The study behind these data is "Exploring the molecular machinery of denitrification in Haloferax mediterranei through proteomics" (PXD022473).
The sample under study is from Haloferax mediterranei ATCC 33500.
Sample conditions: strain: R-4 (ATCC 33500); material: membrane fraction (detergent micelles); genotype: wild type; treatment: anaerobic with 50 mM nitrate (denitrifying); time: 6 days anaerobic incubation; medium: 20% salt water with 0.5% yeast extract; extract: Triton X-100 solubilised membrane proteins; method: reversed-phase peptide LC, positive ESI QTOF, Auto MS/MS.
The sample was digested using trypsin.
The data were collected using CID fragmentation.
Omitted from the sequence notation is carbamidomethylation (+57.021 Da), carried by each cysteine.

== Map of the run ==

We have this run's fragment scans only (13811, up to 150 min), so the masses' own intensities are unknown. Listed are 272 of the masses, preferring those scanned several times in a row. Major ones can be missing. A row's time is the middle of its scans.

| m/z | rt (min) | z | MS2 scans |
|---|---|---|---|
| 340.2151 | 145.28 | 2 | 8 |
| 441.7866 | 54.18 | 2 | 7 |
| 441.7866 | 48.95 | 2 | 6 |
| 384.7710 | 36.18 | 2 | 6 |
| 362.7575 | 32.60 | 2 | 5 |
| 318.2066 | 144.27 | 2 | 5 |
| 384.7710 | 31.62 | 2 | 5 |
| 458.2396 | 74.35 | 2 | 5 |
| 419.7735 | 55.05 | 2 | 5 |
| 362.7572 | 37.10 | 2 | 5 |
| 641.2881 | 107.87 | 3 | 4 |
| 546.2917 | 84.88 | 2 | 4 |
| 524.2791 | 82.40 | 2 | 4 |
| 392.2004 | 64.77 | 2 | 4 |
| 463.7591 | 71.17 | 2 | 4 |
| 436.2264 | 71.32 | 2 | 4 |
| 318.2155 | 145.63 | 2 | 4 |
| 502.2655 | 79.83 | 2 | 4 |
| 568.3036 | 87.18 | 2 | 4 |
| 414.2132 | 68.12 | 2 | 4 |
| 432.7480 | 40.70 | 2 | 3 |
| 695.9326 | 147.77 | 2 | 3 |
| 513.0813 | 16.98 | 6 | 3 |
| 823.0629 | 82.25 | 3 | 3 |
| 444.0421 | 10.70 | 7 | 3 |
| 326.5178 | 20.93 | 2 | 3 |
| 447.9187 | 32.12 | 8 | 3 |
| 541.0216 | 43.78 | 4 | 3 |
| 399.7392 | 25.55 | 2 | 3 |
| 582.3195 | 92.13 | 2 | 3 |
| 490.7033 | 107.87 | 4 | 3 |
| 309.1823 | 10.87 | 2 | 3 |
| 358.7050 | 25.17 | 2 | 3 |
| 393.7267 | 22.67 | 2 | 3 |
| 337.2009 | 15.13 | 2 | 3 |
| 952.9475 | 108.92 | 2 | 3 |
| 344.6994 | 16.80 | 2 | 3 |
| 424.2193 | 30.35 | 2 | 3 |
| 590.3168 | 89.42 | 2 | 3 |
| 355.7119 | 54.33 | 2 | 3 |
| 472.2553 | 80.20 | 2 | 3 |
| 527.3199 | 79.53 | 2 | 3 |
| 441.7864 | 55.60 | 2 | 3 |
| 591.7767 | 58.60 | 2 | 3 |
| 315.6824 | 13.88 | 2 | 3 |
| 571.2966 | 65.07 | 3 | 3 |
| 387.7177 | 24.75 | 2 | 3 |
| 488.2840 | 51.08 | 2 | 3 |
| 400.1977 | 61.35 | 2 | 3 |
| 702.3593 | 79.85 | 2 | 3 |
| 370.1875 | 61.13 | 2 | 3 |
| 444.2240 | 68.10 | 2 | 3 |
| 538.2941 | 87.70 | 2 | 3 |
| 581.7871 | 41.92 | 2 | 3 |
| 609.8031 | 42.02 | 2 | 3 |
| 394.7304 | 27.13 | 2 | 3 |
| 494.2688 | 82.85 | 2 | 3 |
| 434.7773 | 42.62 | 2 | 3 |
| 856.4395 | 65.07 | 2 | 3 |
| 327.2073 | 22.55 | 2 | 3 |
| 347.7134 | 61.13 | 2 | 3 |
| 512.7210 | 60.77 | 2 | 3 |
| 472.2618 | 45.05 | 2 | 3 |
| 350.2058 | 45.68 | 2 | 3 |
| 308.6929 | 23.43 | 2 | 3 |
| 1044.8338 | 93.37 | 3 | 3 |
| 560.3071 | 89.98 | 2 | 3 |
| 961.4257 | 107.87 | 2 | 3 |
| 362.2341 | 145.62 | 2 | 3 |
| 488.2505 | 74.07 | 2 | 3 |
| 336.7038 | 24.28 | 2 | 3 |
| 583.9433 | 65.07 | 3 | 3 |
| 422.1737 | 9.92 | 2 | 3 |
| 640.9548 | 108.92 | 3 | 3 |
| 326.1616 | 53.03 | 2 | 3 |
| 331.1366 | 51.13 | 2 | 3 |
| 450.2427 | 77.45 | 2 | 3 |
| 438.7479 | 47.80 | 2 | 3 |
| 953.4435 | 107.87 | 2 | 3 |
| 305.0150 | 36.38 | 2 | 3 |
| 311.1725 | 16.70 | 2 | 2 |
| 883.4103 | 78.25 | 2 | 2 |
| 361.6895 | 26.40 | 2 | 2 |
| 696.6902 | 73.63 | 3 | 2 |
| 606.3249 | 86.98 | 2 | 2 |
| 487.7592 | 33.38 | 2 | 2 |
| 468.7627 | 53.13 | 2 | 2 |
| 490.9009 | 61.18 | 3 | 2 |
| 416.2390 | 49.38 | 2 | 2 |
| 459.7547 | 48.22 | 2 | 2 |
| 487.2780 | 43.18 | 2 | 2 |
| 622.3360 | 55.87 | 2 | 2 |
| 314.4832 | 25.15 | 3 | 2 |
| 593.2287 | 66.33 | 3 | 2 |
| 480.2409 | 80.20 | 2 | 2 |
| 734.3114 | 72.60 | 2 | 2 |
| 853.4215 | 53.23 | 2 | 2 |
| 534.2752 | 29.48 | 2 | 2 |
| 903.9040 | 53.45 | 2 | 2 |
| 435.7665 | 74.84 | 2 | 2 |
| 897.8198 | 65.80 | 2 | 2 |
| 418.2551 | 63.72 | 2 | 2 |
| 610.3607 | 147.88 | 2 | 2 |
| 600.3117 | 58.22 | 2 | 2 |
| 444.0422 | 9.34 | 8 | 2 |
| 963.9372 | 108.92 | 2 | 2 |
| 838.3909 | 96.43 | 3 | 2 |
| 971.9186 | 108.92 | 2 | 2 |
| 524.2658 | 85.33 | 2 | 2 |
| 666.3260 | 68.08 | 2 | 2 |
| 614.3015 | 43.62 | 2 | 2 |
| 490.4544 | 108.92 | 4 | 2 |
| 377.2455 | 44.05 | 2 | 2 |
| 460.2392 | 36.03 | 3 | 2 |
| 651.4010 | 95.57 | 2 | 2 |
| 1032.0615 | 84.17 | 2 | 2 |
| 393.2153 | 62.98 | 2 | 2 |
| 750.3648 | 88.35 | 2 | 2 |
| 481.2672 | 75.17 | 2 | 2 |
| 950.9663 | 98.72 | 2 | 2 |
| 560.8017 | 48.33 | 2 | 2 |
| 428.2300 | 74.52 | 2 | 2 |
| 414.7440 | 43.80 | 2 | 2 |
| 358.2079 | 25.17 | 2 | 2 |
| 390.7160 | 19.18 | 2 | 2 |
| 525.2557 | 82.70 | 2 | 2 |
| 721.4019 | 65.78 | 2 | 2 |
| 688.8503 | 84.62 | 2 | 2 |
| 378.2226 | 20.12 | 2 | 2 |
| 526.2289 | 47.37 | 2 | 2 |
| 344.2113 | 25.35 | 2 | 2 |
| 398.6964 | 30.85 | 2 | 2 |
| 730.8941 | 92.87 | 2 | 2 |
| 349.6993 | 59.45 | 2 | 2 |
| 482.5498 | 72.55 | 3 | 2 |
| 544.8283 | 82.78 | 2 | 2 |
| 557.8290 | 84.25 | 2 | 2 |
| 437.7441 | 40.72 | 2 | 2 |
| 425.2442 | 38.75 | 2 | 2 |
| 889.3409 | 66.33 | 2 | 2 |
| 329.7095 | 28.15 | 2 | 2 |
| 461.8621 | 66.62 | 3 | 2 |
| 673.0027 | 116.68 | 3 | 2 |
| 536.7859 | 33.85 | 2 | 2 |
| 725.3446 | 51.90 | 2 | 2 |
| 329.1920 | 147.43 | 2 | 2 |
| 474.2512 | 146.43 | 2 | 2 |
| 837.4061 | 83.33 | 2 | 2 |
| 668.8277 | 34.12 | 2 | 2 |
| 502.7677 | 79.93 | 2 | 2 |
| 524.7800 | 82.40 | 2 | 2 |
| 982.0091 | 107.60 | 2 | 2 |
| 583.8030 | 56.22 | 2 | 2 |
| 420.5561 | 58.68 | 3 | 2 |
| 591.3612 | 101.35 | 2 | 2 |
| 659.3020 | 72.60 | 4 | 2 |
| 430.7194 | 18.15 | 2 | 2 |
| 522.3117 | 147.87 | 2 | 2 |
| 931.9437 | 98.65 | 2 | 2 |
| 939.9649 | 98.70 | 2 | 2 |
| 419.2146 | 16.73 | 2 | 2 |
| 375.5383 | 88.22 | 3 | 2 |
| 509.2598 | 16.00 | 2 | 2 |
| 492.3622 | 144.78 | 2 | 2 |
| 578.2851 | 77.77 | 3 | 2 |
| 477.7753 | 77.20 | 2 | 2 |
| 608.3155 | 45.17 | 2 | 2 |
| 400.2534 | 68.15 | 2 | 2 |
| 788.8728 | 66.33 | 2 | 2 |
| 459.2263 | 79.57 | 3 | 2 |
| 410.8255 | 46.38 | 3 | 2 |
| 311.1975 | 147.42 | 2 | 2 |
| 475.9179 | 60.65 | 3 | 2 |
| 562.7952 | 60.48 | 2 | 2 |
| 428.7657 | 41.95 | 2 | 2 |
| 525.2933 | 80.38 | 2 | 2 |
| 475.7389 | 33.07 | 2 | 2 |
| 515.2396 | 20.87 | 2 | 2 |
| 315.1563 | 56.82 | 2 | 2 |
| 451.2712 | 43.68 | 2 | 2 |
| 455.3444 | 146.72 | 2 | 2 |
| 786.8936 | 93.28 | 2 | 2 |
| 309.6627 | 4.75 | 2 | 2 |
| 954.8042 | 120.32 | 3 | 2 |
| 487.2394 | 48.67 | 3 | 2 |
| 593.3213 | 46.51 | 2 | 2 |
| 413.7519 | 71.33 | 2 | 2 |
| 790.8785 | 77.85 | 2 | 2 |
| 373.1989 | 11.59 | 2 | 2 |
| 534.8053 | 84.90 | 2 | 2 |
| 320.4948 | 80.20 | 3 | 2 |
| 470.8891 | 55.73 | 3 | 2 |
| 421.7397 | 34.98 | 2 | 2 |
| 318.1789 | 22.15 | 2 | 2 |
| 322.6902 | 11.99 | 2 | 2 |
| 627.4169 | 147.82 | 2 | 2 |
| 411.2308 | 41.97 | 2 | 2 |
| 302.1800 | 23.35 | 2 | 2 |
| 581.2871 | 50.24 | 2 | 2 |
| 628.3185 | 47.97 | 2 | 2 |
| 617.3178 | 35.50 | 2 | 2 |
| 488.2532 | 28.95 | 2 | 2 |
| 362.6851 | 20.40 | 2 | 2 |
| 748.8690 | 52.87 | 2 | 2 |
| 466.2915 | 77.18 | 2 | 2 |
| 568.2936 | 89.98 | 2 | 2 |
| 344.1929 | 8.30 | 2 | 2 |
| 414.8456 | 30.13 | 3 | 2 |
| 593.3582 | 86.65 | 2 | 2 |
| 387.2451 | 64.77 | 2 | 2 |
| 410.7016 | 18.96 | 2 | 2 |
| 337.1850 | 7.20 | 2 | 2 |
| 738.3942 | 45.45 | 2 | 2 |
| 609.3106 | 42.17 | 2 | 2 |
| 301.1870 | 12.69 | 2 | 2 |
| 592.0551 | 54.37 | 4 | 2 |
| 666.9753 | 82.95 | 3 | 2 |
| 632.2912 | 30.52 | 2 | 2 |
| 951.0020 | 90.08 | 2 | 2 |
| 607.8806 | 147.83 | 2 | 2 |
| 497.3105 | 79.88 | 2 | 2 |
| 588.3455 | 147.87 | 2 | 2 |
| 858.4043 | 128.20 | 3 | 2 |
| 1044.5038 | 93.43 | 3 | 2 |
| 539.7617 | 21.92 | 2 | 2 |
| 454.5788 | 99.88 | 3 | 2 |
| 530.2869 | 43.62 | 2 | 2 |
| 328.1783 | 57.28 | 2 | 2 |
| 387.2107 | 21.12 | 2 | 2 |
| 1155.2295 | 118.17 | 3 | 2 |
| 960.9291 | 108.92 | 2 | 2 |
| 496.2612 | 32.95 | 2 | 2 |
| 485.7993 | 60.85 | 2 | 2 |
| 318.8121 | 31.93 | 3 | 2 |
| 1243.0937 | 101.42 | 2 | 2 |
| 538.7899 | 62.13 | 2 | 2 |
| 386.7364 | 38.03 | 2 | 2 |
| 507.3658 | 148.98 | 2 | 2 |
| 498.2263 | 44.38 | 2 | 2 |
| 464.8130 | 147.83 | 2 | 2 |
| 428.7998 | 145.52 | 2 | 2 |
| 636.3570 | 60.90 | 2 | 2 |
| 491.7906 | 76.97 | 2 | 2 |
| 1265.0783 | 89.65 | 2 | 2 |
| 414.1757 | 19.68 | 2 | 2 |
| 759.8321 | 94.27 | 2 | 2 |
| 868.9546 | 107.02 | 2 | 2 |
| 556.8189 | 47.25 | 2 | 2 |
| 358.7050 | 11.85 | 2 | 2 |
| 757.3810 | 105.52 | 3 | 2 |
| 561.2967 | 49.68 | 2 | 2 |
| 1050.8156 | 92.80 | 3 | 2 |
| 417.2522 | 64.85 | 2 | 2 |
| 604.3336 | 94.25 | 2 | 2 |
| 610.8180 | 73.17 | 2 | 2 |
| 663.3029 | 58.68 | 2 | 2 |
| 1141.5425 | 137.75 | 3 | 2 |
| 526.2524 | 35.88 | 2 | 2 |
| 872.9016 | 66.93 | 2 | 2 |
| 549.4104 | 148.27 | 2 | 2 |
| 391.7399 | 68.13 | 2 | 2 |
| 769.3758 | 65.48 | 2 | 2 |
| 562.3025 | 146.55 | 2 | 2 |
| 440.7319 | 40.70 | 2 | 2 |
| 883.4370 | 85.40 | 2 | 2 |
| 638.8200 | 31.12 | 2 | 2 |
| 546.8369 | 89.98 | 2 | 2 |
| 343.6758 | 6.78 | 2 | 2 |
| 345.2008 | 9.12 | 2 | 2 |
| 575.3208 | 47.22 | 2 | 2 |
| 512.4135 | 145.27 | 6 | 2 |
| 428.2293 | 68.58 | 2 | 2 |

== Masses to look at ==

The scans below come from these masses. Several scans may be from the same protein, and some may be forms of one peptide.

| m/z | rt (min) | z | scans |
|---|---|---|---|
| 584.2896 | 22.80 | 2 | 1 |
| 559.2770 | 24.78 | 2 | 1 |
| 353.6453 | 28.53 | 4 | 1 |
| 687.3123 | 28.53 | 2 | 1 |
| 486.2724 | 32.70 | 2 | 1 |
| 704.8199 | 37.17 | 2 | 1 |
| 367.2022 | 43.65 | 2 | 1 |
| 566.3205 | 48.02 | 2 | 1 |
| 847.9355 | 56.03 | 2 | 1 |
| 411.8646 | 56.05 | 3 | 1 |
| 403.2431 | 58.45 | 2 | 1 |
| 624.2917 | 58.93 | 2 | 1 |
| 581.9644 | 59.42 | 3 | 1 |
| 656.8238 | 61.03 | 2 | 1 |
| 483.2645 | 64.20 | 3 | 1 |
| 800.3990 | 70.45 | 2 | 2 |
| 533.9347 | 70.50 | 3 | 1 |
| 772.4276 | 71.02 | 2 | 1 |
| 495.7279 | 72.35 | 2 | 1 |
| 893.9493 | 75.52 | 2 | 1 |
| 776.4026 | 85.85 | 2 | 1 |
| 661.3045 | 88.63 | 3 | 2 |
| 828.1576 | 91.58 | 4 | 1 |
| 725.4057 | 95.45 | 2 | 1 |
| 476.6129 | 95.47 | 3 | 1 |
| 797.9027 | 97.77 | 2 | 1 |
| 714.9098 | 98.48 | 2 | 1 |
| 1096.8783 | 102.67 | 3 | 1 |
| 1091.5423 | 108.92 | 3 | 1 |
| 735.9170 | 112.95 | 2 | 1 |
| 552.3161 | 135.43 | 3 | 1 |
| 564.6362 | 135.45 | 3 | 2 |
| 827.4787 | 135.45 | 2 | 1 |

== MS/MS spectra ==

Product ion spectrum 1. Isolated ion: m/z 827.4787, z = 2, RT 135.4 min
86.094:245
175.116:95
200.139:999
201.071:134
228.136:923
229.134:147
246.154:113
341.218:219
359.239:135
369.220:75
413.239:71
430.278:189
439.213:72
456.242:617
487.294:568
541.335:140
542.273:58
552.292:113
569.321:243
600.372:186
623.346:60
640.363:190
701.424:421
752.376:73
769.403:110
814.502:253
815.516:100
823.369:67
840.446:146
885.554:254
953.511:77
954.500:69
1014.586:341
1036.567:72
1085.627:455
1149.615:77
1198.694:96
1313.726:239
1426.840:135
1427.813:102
ID: NILDIAEAITLGALAR (high, 99%)
Marked peaks:
175.116 y1 +R
246.154 y2 +A
359.239 y3 +L
430.278 y4 +A
487.294 y5 +G
600.372 y6 +L
701.424 y7 +T
814.502 y8 +I
885.554 y9 +A
1014.586 y10 +E
1085.627 y11 +A
1198.694 y12 +I
1313.726 y13 +D
1426.840 y14 +L
228.136 b2 +NI
341.218 b3 +L
456.242 b4 +D
569.321 b5 +I
640.363 b6 +A
769.403 b7 +E
840.446 b8 +A
953.511 b9 +I
229.134 y2-NH3
439.213 b4-NH3
552.292 b5-NH3
623.346 b6-NH3
752.376 b7-NH3
1036.567 b10-H2O
200.139 a2
541.335 a5
413.239 internal-LDIA
86.094 L/I immonium

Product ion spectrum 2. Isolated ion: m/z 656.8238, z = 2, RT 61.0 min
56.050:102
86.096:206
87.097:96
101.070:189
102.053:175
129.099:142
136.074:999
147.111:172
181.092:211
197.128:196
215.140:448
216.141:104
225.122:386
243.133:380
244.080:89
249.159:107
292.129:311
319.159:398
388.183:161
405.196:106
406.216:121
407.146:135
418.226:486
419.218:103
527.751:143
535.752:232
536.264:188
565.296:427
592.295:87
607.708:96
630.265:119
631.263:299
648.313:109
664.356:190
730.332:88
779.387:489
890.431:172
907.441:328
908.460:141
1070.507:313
ID: ELYQDVFVGDK (high, 99%)
Marked peaks:
147.111 y1 +K
319.159 y3 +GD
418.226 y4 +V
565.296 y5 +F
664.356 y6 +V
779.387 y7 +D
907.441 y8 +Q
1070.507 y9 +Y
535.752 y9²⁺
592.295 y10²⁺ +L
243.133 b2 +EL
890.431 y8-NH3
225.122 b2-H2O
388.183 b3-H2O
631.263 b5-H2O
730.332 b6-H2O
102.053 a1
215.140 a2
648.313 precursor-NH3²⁺
292.129 internal-YQ
86.096 L/I immonium
101.070 Q immonium
136.074 Y immonium

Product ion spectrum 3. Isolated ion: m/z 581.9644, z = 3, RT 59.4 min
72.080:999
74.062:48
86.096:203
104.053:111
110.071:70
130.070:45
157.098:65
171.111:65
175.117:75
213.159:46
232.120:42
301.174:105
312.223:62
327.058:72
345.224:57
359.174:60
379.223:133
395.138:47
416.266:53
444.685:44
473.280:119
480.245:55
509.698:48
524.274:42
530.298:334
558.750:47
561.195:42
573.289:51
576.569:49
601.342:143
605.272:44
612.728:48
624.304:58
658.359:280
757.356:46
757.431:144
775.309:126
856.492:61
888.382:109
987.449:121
ID: MYEHDVIVVGAGGAGLR (high, 99%)
Marked peaks:
175.117 y1 +R
345.224 y3 +GL
416.266 y4 +A
473.280 y5 +G
530.298 y6 +G
601.342 y7 +A
301.174 y7²⁺
658.359 y8 +G
757.431 y9 +V
379.223 y9²⁺
856.492 y10 +V
775.309 b6
888.382 b7 +I
987.449 b8 +V
157.098 internal-VG
171.111 internal-GL
213.159 internal-VI
72.080 V immonium
86.096 L/I immonium
104.053 M immonium
110.071 H immonium

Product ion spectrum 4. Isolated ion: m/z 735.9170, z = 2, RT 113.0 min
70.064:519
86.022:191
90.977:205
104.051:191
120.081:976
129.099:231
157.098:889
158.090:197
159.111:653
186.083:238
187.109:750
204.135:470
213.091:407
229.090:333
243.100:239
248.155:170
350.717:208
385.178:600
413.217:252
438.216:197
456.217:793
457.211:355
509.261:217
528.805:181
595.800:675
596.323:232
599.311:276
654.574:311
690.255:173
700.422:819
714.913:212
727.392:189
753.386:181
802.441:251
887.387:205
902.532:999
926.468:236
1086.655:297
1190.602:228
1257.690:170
ID: (carb)-LGGNALPELIVFGK (low, 40%)
Marked peaks:
204.135 y2 +GK
902.532 y8
1086.655 y10 +AL
157.098 b1 +(carb)-L
385.178 b4 +GGN
456.217 b5 +A
187.109 y2-NH3
438.216 b5-H2O
727.392 precursor-NH3²⁺
229.090 internal-GGN
70.064 P immonium
120.081 F immonium

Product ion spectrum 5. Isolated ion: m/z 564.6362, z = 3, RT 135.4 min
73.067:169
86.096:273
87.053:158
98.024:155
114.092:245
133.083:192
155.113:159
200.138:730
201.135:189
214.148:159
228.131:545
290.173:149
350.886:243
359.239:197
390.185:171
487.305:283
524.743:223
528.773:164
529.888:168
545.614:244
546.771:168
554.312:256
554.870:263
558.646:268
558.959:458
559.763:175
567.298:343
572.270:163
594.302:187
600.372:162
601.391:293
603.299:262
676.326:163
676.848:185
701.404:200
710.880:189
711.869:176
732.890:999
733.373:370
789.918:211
ID: none found

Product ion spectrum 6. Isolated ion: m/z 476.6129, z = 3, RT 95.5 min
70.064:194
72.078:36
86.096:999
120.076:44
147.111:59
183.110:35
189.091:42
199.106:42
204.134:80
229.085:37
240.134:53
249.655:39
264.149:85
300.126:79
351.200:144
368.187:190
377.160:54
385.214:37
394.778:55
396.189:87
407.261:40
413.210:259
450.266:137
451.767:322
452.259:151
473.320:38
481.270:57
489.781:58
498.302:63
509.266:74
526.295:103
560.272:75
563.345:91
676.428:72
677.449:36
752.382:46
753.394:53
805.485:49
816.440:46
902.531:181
ID: LGGNALPELIVFGK (high, 99%)
Marked peaks:
147.111 y1 +K
204.134 y2 +G
351.200 y3 +F
450.266 y4 +V
563.345 y5 +I
676.428 y6 +L
805.485 y7 +E
902.531 y8 +P
451.767 y8²⁺
413.210 b5
526.295 b6 +L
752.382 b8 +PE
396.189 b5-NH3
509.266 b6-NH3
385.214 a5
498.302 a6
300.126 internal-GGNA
70.064 P immonium
72.078 V immonium
86.096 L/I immonium

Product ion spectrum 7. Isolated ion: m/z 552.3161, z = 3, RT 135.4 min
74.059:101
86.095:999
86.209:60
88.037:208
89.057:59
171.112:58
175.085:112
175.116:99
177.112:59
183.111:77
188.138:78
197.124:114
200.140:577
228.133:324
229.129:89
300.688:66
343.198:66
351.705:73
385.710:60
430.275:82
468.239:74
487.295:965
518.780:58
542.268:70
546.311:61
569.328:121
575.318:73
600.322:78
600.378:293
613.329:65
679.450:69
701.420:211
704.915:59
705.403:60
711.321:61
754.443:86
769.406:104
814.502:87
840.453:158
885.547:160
ID: NILDIAEAITLGALAR selected as M+1 (medium, 80%)
Marked peaks:
175.116 y1 +R
430.275 y4 +ALA
487.295 y5 +G
600.378 y6 +L
300.688 y6²⁺
701.420 y7 +T
814.502 y8 +I
885.547 y9 +A
228.133 b2 +NI
569.328 b5 +LDI
769.406 b7 +AE
840.453 b8 +A
229.129 y2-NH3
704.915 y14-H2O²⁺
705.403 y14-NH3²⁺
200.140 a2
546.311 precursor-NH3³⁺
171.112 internal-LG
343.198 internal-TLGA
74.059 T immonium
86.095 L/I immonium

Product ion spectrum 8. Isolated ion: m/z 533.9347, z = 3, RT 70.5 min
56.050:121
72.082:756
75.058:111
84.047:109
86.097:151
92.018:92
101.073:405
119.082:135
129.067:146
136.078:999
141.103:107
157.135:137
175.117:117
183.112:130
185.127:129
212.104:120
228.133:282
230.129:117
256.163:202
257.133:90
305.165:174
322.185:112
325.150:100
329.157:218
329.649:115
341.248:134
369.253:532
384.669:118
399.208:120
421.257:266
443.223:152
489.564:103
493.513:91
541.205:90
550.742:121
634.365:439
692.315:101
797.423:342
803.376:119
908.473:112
ID: VQQSMTQYVNVFR (high, 99%)
Marked peaks:
175.117 y1 +R
322.185 y2 +F
421.257 y3 +V
634.365 y5 +VN
797.423 y6 +Y
228.133 b2 +VQ
443.223 b4 +QS
803.376 b7 +MTQ
305.165 y2-NH3
908.473 y7-NH3
72.082 V immonium
136.078 Y immonium

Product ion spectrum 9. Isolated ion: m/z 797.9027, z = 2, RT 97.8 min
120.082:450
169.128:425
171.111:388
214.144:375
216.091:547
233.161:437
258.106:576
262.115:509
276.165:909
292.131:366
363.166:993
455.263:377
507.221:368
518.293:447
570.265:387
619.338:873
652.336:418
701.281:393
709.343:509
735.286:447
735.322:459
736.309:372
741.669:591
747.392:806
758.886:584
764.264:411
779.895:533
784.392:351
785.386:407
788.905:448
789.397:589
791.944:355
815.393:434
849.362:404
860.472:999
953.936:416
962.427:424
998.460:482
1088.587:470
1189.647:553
ID: (carb)-TFNTDLLQTLETR (medium, 80%)
Marked peaks:
276.165 y2 +TR
518.293 y4 +LE
619.338 y5 +T
747.392 y6 +Q
860.472 y7 +L
1088.587 y9 +DL
1189.647 y10 +T
652.336 y11²⁺ +N
292.131 b2 +(carb)-TF
507.221 b4 +NT
735.322 b6 +DL
788.905 precursor-H2O²⁺
789.397 precursor-NH3²⁺
262.115 internal-FN
363.166 internal-FNT
120.082 F immonium

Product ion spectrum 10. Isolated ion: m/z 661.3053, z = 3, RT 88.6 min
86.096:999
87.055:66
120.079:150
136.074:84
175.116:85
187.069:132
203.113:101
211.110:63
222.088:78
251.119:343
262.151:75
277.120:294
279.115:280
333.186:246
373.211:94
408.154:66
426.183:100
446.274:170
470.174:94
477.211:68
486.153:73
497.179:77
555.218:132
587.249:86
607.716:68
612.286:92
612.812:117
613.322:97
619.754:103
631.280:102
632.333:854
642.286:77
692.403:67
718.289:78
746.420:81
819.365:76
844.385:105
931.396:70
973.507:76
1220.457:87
ID: FMFEYGYANNLGELASR (high, 99%)
Marked peaks:
175.116 y1 +R
262.151 y2 +S
333.186 y3 +A
446.274 y4 +L
632.333 y6 +GE
373.211 y7²⁺ +L
973.507 y9 +NN
612.286 y16³⁺
279.115 b2 +FM
426.183 b3 +F
555.218 b4 +E
718.289 b5 +Y
1220.457 b10-NH3
251.119 a2
187.069 internal-GE
408.154 internal-MFE
86.096 L/I immonium
87.055 N immonium
120.079 F immonium
136.074 Y immonium

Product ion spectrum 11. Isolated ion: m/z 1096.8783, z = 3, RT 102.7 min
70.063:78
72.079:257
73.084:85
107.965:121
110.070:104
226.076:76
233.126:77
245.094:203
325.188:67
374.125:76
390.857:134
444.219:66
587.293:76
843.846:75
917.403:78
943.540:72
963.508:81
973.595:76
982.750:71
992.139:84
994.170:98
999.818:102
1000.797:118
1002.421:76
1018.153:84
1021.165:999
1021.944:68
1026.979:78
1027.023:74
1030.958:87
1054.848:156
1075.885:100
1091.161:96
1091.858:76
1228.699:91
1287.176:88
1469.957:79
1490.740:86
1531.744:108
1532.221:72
ID: AGVPM(ox)EDMEFIQFHPTTLPSTGVLITEGVR (low, 50%); or AGVPMEDM(ox)EFIQFHPTTLPSTGVLITEGVR (very low, 5%)
These differ only in where the modification sits.
Marked peaks (top candidate):
943.540 y9
1228.699 y12 +PST
1287.176 y23²⁺
325.188 b4
1030.958 b18²⁺
70.063 P immonium
72.079 V immonium
110.070 H immonium

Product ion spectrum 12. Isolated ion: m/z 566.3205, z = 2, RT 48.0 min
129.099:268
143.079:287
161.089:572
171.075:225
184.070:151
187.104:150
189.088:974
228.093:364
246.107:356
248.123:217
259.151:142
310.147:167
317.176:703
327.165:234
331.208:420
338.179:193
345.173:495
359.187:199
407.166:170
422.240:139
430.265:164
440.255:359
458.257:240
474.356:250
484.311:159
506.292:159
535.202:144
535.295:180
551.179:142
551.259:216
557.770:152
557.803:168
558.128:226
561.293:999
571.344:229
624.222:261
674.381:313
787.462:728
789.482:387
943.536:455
ID: STGVLITEGVR (high, 99%)
Marked peaks:
331.208 y3 +GVR
561.293 y5 +TE
674.381 y6 +I
787.462 y7 +L
943.536 y9 +GV
189.088 b2 +ST
246.107 b3 +G
345.173 b4 +V
458.257 b5 +L
571.344 b6 +I
171.075 b2-H2O
228.093 b3-H2O
327.165 b4-H2O
440.255 b5-H2O
161.089 a2
430.265 a5
557.803 precursor-NH3²⁺

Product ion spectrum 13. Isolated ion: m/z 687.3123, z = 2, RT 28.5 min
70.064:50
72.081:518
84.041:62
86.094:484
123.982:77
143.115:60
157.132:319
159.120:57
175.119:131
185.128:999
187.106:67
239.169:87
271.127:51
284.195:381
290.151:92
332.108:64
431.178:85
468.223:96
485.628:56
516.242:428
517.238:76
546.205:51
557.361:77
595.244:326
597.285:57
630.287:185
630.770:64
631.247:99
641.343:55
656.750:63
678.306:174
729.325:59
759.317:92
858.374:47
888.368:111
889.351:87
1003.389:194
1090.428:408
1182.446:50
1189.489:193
ID: LAVSDEENPEDR (high, 99%)
Marked peaks:
175.119 y1 +R
290.151 y2 +D
516.242 y4 +PE
630.287 y5 +N
759.317 y6 +E
888.368 y7 +E
1003.389 y8 +D
1090.428 y9 +S
1189.489 y10 +V
595.244 y10²⁺
630.770 y11²⁺ +A
185.128 b2 +LA
284.195 b3 +V
858.374 b8
597.285 b6-H2O
157.132 a2
678.306 precursor-H2O²⁺
187.106 internal-VS
332.108 internal-SDE
431.178 internal-VSDE
70.064 P immonium
72.081 V immonium
86.094 L/I immonium

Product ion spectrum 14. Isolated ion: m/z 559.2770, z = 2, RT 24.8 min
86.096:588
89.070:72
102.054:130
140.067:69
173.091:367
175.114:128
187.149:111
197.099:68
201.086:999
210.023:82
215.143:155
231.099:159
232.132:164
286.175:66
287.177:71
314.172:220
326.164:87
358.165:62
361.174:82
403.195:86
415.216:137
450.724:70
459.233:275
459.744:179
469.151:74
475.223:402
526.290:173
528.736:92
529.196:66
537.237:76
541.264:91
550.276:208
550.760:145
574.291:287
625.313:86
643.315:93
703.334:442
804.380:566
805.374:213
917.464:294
ID: AELTEVNEGR (high, 99%)
Marked peaks:
475.223 y4
574.291 y5 +V
703.334 y6 +E
804.380 y7 +T
917.464 y8 +L
459.233 y8²⁺
201.086 b2 +AE
314.172 b3 +L
415.216 b4 +T
450.724 y8-NH3²⁺
625.313 b6-H2O
173.091 a2
286.175 a3
550.760 precursor-NH3²⁺
86.096 L/I immonium
102.054 E immonium

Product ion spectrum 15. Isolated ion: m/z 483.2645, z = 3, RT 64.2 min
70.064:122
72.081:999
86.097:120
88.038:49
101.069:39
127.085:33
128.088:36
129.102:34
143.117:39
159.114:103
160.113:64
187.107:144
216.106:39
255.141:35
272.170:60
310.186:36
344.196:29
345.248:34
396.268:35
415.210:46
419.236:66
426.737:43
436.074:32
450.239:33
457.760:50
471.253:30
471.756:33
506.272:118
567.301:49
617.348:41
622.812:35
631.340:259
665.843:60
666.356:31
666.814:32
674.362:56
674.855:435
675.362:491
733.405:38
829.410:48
ID: VSQRPFGGLSFPR (high, 99%)
Marked peaks:
272.170 y2 +PR
419.236 y3 +F
506.272 y4 +S
310.186 y5²⁺ +L
733.405 y7 +GG
567.301 y10²⁺ +RPF
631.340 y11²⁺ +Q
674.855 y12²⁺ +S
450.239 y12³⁺
187.107 b2 +VS
829.410 b8
415.210 b8²⁺
471.756 b9²⁺ +L
255.141 y2-NH3
665.843 y12-H2O²⁺
666.356 y12-NH3²⁺
159.114 a2
70.064 P immonium
72.081 V immonium
86.097 L/I immonium
675.362 y12²⁺ M+1

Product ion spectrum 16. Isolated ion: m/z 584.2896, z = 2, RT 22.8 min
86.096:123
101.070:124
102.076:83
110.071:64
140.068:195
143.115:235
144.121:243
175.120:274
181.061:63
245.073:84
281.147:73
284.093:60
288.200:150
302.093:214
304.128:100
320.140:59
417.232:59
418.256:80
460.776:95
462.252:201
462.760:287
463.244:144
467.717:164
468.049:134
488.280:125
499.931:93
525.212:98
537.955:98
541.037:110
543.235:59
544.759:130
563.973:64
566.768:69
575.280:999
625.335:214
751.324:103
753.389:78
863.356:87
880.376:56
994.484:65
ID: EDGIQHAEIR (high, 99%)
Marked peaks:
175.120 y1 +R
288.200 y2 +I
488.280 y4 +AE
625.335 y5 +H
753.389 y6 +Q
462.252 y8²⁺ +GI
245.073 b2 +ED
302.093 b3 +G
543.235 b5 +IQ
751.324 b7 +HA
880.376 b8 +E
284.093 b3-H2O
863.356 b8-NH3
575.280 precursor-H2O²⁺
86.096 L/I immonium
101.070 Q immonium
110.071 H immonium

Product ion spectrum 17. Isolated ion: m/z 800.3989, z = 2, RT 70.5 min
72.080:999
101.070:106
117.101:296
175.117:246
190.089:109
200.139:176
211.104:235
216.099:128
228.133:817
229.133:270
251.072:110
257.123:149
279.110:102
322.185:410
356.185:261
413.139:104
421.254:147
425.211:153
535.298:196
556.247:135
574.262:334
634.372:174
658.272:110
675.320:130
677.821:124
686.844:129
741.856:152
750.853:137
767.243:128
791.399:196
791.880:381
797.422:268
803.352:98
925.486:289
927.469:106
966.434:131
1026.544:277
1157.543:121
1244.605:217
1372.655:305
The same neutral mass as scan 8, in a different charge state and at about the same time. The peaks in common include scan 8's b2, y1, y2, y3, y5 and y6.
ID: VQQSMTQYVNVFR (high, 99%)
Marked peaks:
175.117 y1 +R
322.185 y2 +F
421.254 y3 +V
535.298 y4 +N
634.372 y5 +V
797.422 y6 +Y
925.486 y7 +Q
1026.544 y8 +T
1244.605 y10 +SM
1372.655 y11 +Q
686.844 y11²⁺
750.853 y12²⁺ +Q
228.133 b2 +VQ
574.262 b5 +QSM
675.320 b6 +T
966.434 b8 +QY
677.821 y11-H2O²⁺
741.856 y12-H2O²⁺
211.104 b2-NH3
425.211 b4-H2O
556.247 b5-H2O
200.139 a2
791.399 precursor-H2O²⁺
791.880 precursor-NH3²⁺
216.099 internal-QS
257.123 internal-QQ
72.080 V immonium
101.070 Q immonium

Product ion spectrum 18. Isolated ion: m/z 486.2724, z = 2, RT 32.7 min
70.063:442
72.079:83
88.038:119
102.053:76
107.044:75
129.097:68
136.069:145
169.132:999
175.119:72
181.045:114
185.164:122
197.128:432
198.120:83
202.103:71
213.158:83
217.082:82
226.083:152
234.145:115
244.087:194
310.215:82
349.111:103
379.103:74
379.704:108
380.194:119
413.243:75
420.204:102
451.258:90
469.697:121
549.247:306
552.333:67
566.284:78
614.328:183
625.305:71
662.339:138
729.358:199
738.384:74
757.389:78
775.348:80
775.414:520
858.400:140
ID: PVILEGESK (high, 98%)
Marked peaks:
234.145 y2 +SK
420.204 y4 +GE
549.247 y5 +E
662.339 y6 +L
775.414 y7 +I
197.128 b2 +PV
310.215 b3 +I
552.333 b5 +LE
379.704 y7-NH3²⁺
169.132 a2
185.164 internal-VI-CO
213.158 internal-VI
217.082 internal-ES
70.063 P immonium
72.079 V immonium
102.053 E immonium

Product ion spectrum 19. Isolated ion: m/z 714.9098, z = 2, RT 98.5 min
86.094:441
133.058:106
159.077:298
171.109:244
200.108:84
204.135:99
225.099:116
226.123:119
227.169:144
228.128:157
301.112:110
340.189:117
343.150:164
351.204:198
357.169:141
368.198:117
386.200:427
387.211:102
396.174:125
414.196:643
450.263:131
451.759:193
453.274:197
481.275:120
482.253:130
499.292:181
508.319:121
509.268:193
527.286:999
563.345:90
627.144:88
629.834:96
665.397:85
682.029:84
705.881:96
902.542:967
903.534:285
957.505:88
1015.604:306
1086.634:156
Compared with scan 6, the neutral mass is about 0.99 Da heavier. The peaks in common include scan 6's y2, y3, y4, y5 and y8. Shifted by that mass: that scan's b5 to 414.196, b6 to 527.286.
ID: LGGN(deam)ALPELIVFGK (fairly high, 95%)
Marked peaks:
204.135 y2 +GK
351.204 y3 +F
450.263 y4 +V
563.345 y5 +I
902.542 y8 +PEL
1015.604 y9 +L
508.319 y9²⁺
1086.634 y10 +A
414.196 b5
527.286 b6 +L
509.268 b6-H2O
386.200 a5
301.112 internal-GGN(deam)A
86.094 L/I immonium

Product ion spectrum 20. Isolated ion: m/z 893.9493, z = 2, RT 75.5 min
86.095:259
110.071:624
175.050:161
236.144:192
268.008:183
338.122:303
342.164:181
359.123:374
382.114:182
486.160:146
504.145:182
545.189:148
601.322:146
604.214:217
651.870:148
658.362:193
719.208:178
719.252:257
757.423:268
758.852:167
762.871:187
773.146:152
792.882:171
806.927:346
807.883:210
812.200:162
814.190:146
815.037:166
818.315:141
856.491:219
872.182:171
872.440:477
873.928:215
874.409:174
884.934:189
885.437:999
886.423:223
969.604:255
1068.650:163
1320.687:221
Relative to scan 3, this peptide measures about 43.01 Da heavier. Shared peaks include scan 3's y8, y9 and y10. Shifted by that mass: scan 3's b6 to 818.315.
ID: (carb)-MYEHDVIVVGAGGAGLR (medium, 80%)
Marked peaks:
658.362 y8
757.423 y9 +V
856.491 y10 +V
1068.650 y12 +VI
806.927 y16²⁺
338.122 b2 +(carb)-MY
604.214 b4 +EH
719.252 b5 +D
818.315 b6 +V
651.870 y14-H2O²⁺
884.934 precursor-H2O²⁺
885.437 precursor-NH3²⁺
86.095 L/I immonium
110.071 H immonium

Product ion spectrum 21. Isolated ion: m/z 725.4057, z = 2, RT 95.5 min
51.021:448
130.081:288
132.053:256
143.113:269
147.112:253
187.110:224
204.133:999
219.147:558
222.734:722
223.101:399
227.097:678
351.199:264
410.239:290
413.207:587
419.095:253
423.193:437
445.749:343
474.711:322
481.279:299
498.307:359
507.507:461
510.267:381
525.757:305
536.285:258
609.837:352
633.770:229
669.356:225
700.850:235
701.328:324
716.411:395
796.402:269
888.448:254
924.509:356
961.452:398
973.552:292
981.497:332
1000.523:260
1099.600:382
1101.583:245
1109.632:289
ID: LGGNALPELIVFGK plus a sodium ion in place of a proton (+21.982 Da), site not determined (low, 40%)
Marked peaks:
147.112 y1 +K
204.133 y2 +G
351.199 y3 +F
924.509 y8
413.207 b5
1000.523 b10
1099.600 b11 +V
187.110 y2-NH3

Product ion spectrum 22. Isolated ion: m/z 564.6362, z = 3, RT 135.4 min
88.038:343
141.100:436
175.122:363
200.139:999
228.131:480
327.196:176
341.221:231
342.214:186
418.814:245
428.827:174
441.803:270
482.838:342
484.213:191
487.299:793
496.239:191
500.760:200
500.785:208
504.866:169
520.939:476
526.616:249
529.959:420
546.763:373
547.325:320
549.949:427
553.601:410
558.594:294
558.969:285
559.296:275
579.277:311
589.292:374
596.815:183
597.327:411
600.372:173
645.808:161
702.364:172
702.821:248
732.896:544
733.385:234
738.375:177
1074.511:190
ID: NILDIAEAITLGALAR plus a calcium ion in place of two protons (+37.947 Da), site not determined (very low, 30%)
Marked peaks:
175.122 y1 +R
487.299 y5
600.372 y6 +L
732.896 y14²⁺
228.131 b2 +NI
341.221 b3 +L
342.214 y3-NH3
1074.511 b10-H2O
200.139 a2
558.969 precursor-NH3³⁺

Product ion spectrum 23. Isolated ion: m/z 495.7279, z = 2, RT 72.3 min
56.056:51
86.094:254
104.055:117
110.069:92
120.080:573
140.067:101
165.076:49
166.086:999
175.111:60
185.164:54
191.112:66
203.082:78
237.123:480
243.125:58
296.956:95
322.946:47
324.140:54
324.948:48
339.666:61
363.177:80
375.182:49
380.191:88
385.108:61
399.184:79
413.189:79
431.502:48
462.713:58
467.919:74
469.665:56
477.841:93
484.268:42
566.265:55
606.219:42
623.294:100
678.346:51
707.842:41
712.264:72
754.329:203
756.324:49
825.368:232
ID: LEHWGMAF (fairly high, 95%)
Marked peaks:
166.086 y1 +F
237.123 y2 +A
380.191 b3 +LEH
566.265 b4 +W
623.294 b5 +G
754.329 b6 +M
825.368 b7 +A
413.189 b7²⁺
203.082 internal-MA
86.094 L/I immonium
104.055 M immonium
110.069 H immonium
120.080 F immonium

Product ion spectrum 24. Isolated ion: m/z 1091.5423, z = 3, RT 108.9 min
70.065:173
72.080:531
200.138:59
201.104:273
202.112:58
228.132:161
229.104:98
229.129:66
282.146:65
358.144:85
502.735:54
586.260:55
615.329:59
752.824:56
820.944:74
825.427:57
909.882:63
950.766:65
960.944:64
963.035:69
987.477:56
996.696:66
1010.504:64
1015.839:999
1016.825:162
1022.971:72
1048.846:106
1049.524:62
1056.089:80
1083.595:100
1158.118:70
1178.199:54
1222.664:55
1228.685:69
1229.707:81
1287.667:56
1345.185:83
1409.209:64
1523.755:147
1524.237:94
ID: AGVPMEDMEFIQFHPTTLPSTGVLITEGVR (low, 60%)
Marked peaks:
1228.685 y12
963.035 y18²⁺
1083.595 y20²⁺ +IQ
1409.209 y25²⁺
1015.839 y27³⁺ +PM
228.132 b3 +AGV
1022.971 b18²⁺
200.138 a3
358.144 internal-PME
70.065 P immonium
72.080 V immonium

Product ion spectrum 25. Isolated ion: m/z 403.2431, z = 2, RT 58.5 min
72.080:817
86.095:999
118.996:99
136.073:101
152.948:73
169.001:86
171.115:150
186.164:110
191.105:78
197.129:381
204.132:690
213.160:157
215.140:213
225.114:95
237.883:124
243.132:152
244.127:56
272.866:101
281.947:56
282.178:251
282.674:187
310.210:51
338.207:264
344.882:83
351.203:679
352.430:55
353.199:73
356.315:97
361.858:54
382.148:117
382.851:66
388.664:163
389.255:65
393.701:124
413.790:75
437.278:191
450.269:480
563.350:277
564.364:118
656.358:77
Against scan 6, this peptide measures about 622.35 Da lighter. Shared peaks include that scan's y2, y3, y4 and y5.
ID: ELIVFGK (fairly high, 85%)
Marked peaks:
204.132 y2 +GK
351.203 y3 +F
450.269 y4 +V
563.350 y5 +I
282.178 y5²⁺
243.132 b2 +EL
338.207 b3-H2O
215.140 a2
72.080 V immonium
86.095 L/I immonium

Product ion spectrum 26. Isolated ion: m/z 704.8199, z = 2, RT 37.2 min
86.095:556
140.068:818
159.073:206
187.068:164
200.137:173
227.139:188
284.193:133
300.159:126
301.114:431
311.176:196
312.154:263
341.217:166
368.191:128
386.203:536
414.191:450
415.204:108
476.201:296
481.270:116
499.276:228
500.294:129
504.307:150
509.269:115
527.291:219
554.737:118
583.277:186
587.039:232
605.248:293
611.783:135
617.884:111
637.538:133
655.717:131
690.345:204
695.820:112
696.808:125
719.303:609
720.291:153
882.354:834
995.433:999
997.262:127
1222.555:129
ID: GEGGILYNEDGER (high, 99%)
Marked peaks:
476.201 y4
605.248 y5 +E
719.303 y6 +N
882.354 y7 +Y
995.433 y8 +L
583.277 y10²⁺ +GI
1222.555 y11 +G
611.783 y11²⁺
187.068 b2 +GE
301.114 b4 +GG
414.191 b5 +I
527.291 b6 +L
690.345 b7 +Y
509.269 b6-H2O
159.073 a2
386.203 a5
695.820 precursor-H2O²⁺
284.193 internal-GIL
341.217 internal-GGIL
86.095 L/I immonium

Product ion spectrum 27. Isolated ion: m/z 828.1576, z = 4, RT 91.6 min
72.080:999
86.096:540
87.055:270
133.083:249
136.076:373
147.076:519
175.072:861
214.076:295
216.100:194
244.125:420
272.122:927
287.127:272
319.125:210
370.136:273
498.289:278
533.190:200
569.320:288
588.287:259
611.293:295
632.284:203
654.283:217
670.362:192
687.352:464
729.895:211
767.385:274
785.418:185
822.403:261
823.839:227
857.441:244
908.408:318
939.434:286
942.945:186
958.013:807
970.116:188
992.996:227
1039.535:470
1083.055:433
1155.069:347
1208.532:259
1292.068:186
ID: N(deam)GVILATGGLGQVYDHTTNAVANTGDGVAMAYR selected as M+2 (low, 60%)
Marked peaks:
611.293 y5
767.385 y7 +GV
939.434 y9 +GD
272.122 b3 +N(deam)GV
498.289 b5 +IL
569.320 b6 +A
1208.532 y12-NH3
244.125 a3
72.080 V immonium
86.096 L/I immonium
87.055 N immonium
136.076 Y immonium

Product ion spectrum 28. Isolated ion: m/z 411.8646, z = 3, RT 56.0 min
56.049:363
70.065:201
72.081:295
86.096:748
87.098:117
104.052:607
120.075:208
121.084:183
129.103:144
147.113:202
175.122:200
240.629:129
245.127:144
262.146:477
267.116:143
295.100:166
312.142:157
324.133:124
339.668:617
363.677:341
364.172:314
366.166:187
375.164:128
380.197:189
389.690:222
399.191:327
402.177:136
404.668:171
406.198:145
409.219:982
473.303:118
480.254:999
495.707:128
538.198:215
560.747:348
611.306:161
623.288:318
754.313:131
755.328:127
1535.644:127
Compared with scan 23, the neutral mass is about 243.13 Da heavier. Recurring here: that scan's b3 and b5. Shifted by that mass: scan 23's y1 to 409.219 (y3 here), y2 to 480.254 (y4 here).
ID: LEHWGMAFSR (high, 99%)
Marked peaks:
175.122 y1 +R
262.146 y2 +S
409.219 y3 +F
480.254 y4 +A
240.629 y4²⁺
611.306 y5 +M
560.747 y9²⁺
380.197 b3 +LEH
623.288 b5 +WG
245.127 y2-NH3
406.198 precursor-NH3³⁺
86.096 L/I immonium
104.052 M immonium
87.098 L/I immonium M+1

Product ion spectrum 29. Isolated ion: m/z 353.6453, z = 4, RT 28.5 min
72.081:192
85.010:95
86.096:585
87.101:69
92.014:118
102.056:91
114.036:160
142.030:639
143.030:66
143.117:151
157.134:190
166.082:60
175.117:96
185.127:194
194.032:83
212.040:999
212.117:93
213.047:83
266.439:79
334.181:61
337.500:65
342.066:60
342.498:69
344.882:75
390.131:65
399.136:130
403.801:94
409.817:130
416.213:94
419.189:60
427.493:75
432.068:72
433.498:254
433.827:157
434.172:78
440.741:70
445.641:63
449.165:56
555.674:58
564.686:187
ID: LAVSDEENPEDR + a calcium ion in place of two protons (+37.947 Da) (site open) (low, 40%)
Marked peaks:
175.117 y1 +R
419.189 y3 +ED
399.136 y6²⁺ +E(ca)NP
564.686 y9²⁺ +SDE
185.127 b2 +LA
390.131 y6-H2O²⁺
555.674 y9-H2O²⁺
157.134 a2
72.081 V immonium
86.096 L/I immonium

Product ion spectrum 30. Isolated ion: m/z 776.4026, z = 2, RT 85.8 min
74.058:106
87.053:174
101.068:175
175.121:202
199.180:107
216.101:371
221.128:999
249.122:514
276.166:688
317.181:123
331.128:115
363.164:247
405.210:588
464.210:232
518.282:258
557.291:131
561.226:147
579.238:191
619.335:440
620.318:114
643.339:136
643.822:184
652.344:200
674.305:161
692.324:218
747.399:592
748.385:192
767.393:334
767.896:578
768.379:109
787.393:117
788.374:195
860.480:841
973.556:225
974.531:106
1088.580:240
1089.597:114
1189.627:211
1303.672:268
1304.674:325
ID: TFNTDLLQTLETR (high, 99%)
Marked peaks:
175.121 y1 +R
276.166 y2 +T
405.210 y3 +E
619.335 y5 +TL
747.399 y6 +Q
860.480 y7 +L
973.556 y8 +L
1088.580 y9 +D
1189.627 y10 +T
1303.672 y11 +N
652.344 y11²⁺
249.122 b2 +TF
363.164 b3 +N
464.210 b4 +T
579.238 b5 +D
692.324 b6 +L
643.339 y11-H2O²⁺
643.822 y11-NH3²⁺
561.226 b5-H2O
674.305 b6-H2O
787.393 b7-H2O
788.374 b7-NH3
221.128 a2
767.393 precursor-H2O²⁺
767.896 precursor-NH3²⁺
1304.674 y11 M+1

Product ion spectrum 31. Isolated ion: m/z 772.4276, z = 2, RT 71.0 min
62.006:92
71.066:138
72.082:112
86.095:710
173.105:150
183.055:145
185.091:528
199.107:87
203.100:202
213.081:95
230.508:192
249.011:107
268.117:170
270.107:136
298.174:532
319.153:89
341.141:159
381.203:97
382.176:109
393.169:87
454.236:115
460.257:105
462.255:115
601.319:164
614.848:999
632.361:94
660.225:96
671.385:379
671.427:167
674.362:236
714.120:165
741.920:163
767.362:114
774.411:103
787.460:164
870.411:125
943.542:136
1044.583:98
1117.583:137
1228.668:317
ID: TTLPSTGVLITEGVR (low, 50%)
Marked peaks:
460.257 y4
787.460 y7 +LIT
943.542 y9 +GV
1044.583 y10 +T
1228.668 y12 +PS
614.848 y12²⁺
671.385 y13²⁺ +L
203.100 b2 +TT
601.319 b6
185.091 b2-H2O
298.174 b3-H2O
72.082 V immonium
86.095 L/I immonium

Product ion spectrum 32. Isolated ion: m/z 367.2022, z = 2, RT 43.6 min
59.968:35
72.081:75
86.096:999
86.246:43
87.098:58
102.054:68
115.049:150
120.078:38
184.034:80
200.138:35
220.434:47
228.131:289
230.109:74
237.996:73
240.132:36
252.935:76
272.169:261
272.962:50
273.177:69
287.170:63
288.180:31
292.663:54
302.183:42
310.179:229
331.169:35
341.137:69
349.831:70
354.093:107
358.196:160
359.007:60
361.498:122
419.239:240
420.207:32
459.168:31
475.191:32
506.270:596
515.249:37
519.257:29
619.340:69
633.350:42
Compared with scan 15, this peptide measures about 714.38 Da lighter. Shared peaks include scan 15's y2, y3, y4 and y5²⁺.
ID: GGLSFPR (medium, 80%)
Marked peaks:
272.169 y2 +PR
419.239 y3 +F
506.270 y4 +S
310.179 y5²⁺ +L
115.049 b2 +GG
228.131 b3 +L
200.138 a3
358.196 precursor-H2O²⁺
86.096 L/I immonium
120.078 F immonium
87.098 L/I immonium M+1

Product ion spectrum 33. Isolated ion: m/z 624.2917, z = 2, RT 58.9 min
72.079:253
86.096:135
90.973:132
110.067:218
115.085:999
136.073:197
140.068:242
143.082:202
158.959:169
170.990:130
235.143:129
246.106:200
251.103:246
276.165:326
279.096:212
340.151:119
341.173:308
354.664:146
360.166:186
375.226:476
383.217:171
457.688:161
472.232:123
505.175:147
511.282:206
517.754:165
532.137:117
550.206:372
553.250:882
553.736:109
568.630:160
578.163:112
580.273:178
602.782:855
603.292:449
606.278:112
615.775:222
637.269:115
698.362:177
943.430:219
ID: no confident match

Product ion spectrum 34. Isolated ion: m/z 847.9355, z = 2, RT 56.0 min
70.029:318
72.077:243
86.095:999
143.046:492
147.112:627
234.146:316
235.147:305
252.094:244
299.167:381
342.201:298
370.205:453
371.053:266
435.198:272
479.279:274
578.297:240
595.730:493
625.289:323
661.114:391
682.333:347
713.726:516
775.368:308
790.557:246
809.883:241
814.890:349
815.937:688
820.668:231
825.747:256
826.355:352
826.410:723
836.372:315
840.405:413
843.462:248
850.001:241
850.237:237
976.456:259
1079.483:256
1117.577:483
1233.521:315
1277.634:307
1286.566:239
ID: (carb)-AAIAAHEEGADVAIVSK (very low, 35%)
Marked peaks:
147.112 y1 +K
234.146 y2 +S
1117.577 y11
299.167 b3 +(carb)-AAI
370.205 b4 +A
578.297 b6 +AH
836.372 b8 +EE
1079.483 b11 +GAD
625.289 b13²⁺ +VA
86.095 L/I immonium

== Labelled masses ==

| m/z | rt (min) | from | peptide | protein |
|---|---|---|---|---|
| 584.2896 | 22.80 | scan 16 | EDGIQHAEIR | sdhA |
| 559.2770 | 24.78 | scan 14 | AELTEVNEGR | sdhA |
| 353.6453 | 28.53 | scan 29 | LAVSDEENPEDR with a calcium ion in place of two protons (+37.947 Da); the site is not settled (only a guess) | sdhA, if the peptide is right |
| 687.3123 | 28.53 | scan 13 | LAVSDEENPEDR | sdhA |
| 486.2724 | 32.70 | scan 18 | PVILEGESK | sdhA |
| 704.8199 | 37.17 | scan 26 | GEGGILYNEDGER | sdhA |
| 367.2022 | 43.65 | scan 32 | GGLSFPR (uncertain) | sdhA, if the peptide is right |
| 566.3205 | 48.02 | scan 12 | STGVLITEGVR | sdhA |
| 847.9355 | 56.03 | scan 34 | (carb)-AAIAAHEEGADVAIVSK (only a guess) | sdhA, if the peptide is right |
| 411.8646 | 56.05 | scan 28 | LEHWGMAFSR | sdhA |
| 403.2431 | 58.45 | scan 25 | ELIVFGK | sdhA |
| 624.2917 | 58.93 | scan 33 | unassigned | - |
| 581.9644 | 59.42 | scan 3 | MYEHDVIVVGAGGAGLR | sdhA |
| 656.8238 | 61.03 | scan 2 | ELYQDVFVGDK | sdhA |
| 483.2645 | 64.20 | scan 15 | VSQRPFGGLSFPR | sdhA |
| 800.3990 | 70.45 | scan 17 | VQQSMTQYVNVFR | sdhA |
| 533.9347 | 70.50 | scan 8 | VQQSMTQYVNVFR | sdhA |
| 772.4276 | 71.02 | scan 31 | TTLPSTGVLITEGVR (uncertain) | sdhA, if the peptide is right |
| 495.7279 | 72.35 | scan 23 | LEHWGMAF | sdhA |
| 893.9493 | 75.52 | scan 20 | (carb)-MYEHDVIVVGAGGAGLR (uncertain) | sdhA, if the peptide is right |
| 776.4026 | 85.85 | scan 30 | TFNTDLLQTLETR | sdhA |
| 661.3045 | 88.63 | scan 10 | FMFEYGYANNLGELASR | sdhA |
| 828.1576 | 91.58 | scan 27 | N(deam)GVILATGGLGQVYDHTTNAVANTGDGVAMAYR selected as M+2 (uncertain) | sdhA, if the peptide is right |
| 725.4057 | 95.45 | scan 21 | LGGNALPELIVFGK with a sodium ion in place of a proton (+21.982 Da) (unlocalised) (only a guess) | sdhA, if the peptide is right |
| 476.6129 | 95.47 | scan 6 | LGGNALPELIVFGK | sdhA |
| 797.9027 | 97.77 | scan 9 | (carb)-TFNTDLLQTLETR (uncertain) | sdhA, if the peptide is right |
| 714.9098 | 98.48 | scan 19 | LGGN(deam)ALPELIVFGK | sdhA |
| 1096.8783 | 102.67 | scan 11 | AGVPM(ox)EDMEFIQFHPTTLPSTGVLITEGVR (uncertain) | sdhA, if the peptide is right |
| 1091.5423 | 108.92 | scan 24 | AGVPMEDMEFIQFHPTTLPSTGVLITEGVR (uncertain) | sdhA, if the peptide is right |
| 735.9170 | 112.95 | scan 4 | (carb)-LGGNALPELIVFGK (only a guess) | sdhA, if the peptide is right |
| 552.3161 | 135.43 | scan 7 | NILDIAEAITLGALAR selected as M+1 (uncertain) | sdhA, if the peptide is right |
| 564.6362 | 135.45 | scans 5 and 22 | NILDIAEAITLGALAR + a calcium ion in place of two protons (+37.947 Da) (site open) (only a guess) | sdhA, if the peptide is right |
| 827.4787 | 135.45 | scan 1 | NILDIAEAITLGALAR | sdhA |

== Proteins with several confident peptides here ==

- Scans 1, 2, 3, 6, 8, 10, 12, 13, 14, 15, 16, 17, 18, 19, 23, 25, 26, 28 and 30: 17 peptides of succinate dehydrogenase (sdhA, I3R8D5). These scans cover residues 1-17, 93-102, 108-120, 156-167, 241-281, 287-296, 382-395, 477-486, 489-501, 518-528, 531-559 and 598-606 of its 615 residues. Scans 4, 7, 9, 11, 20, 21, 22, 24, 27, 29, 31, 32 and 34 may belong here too.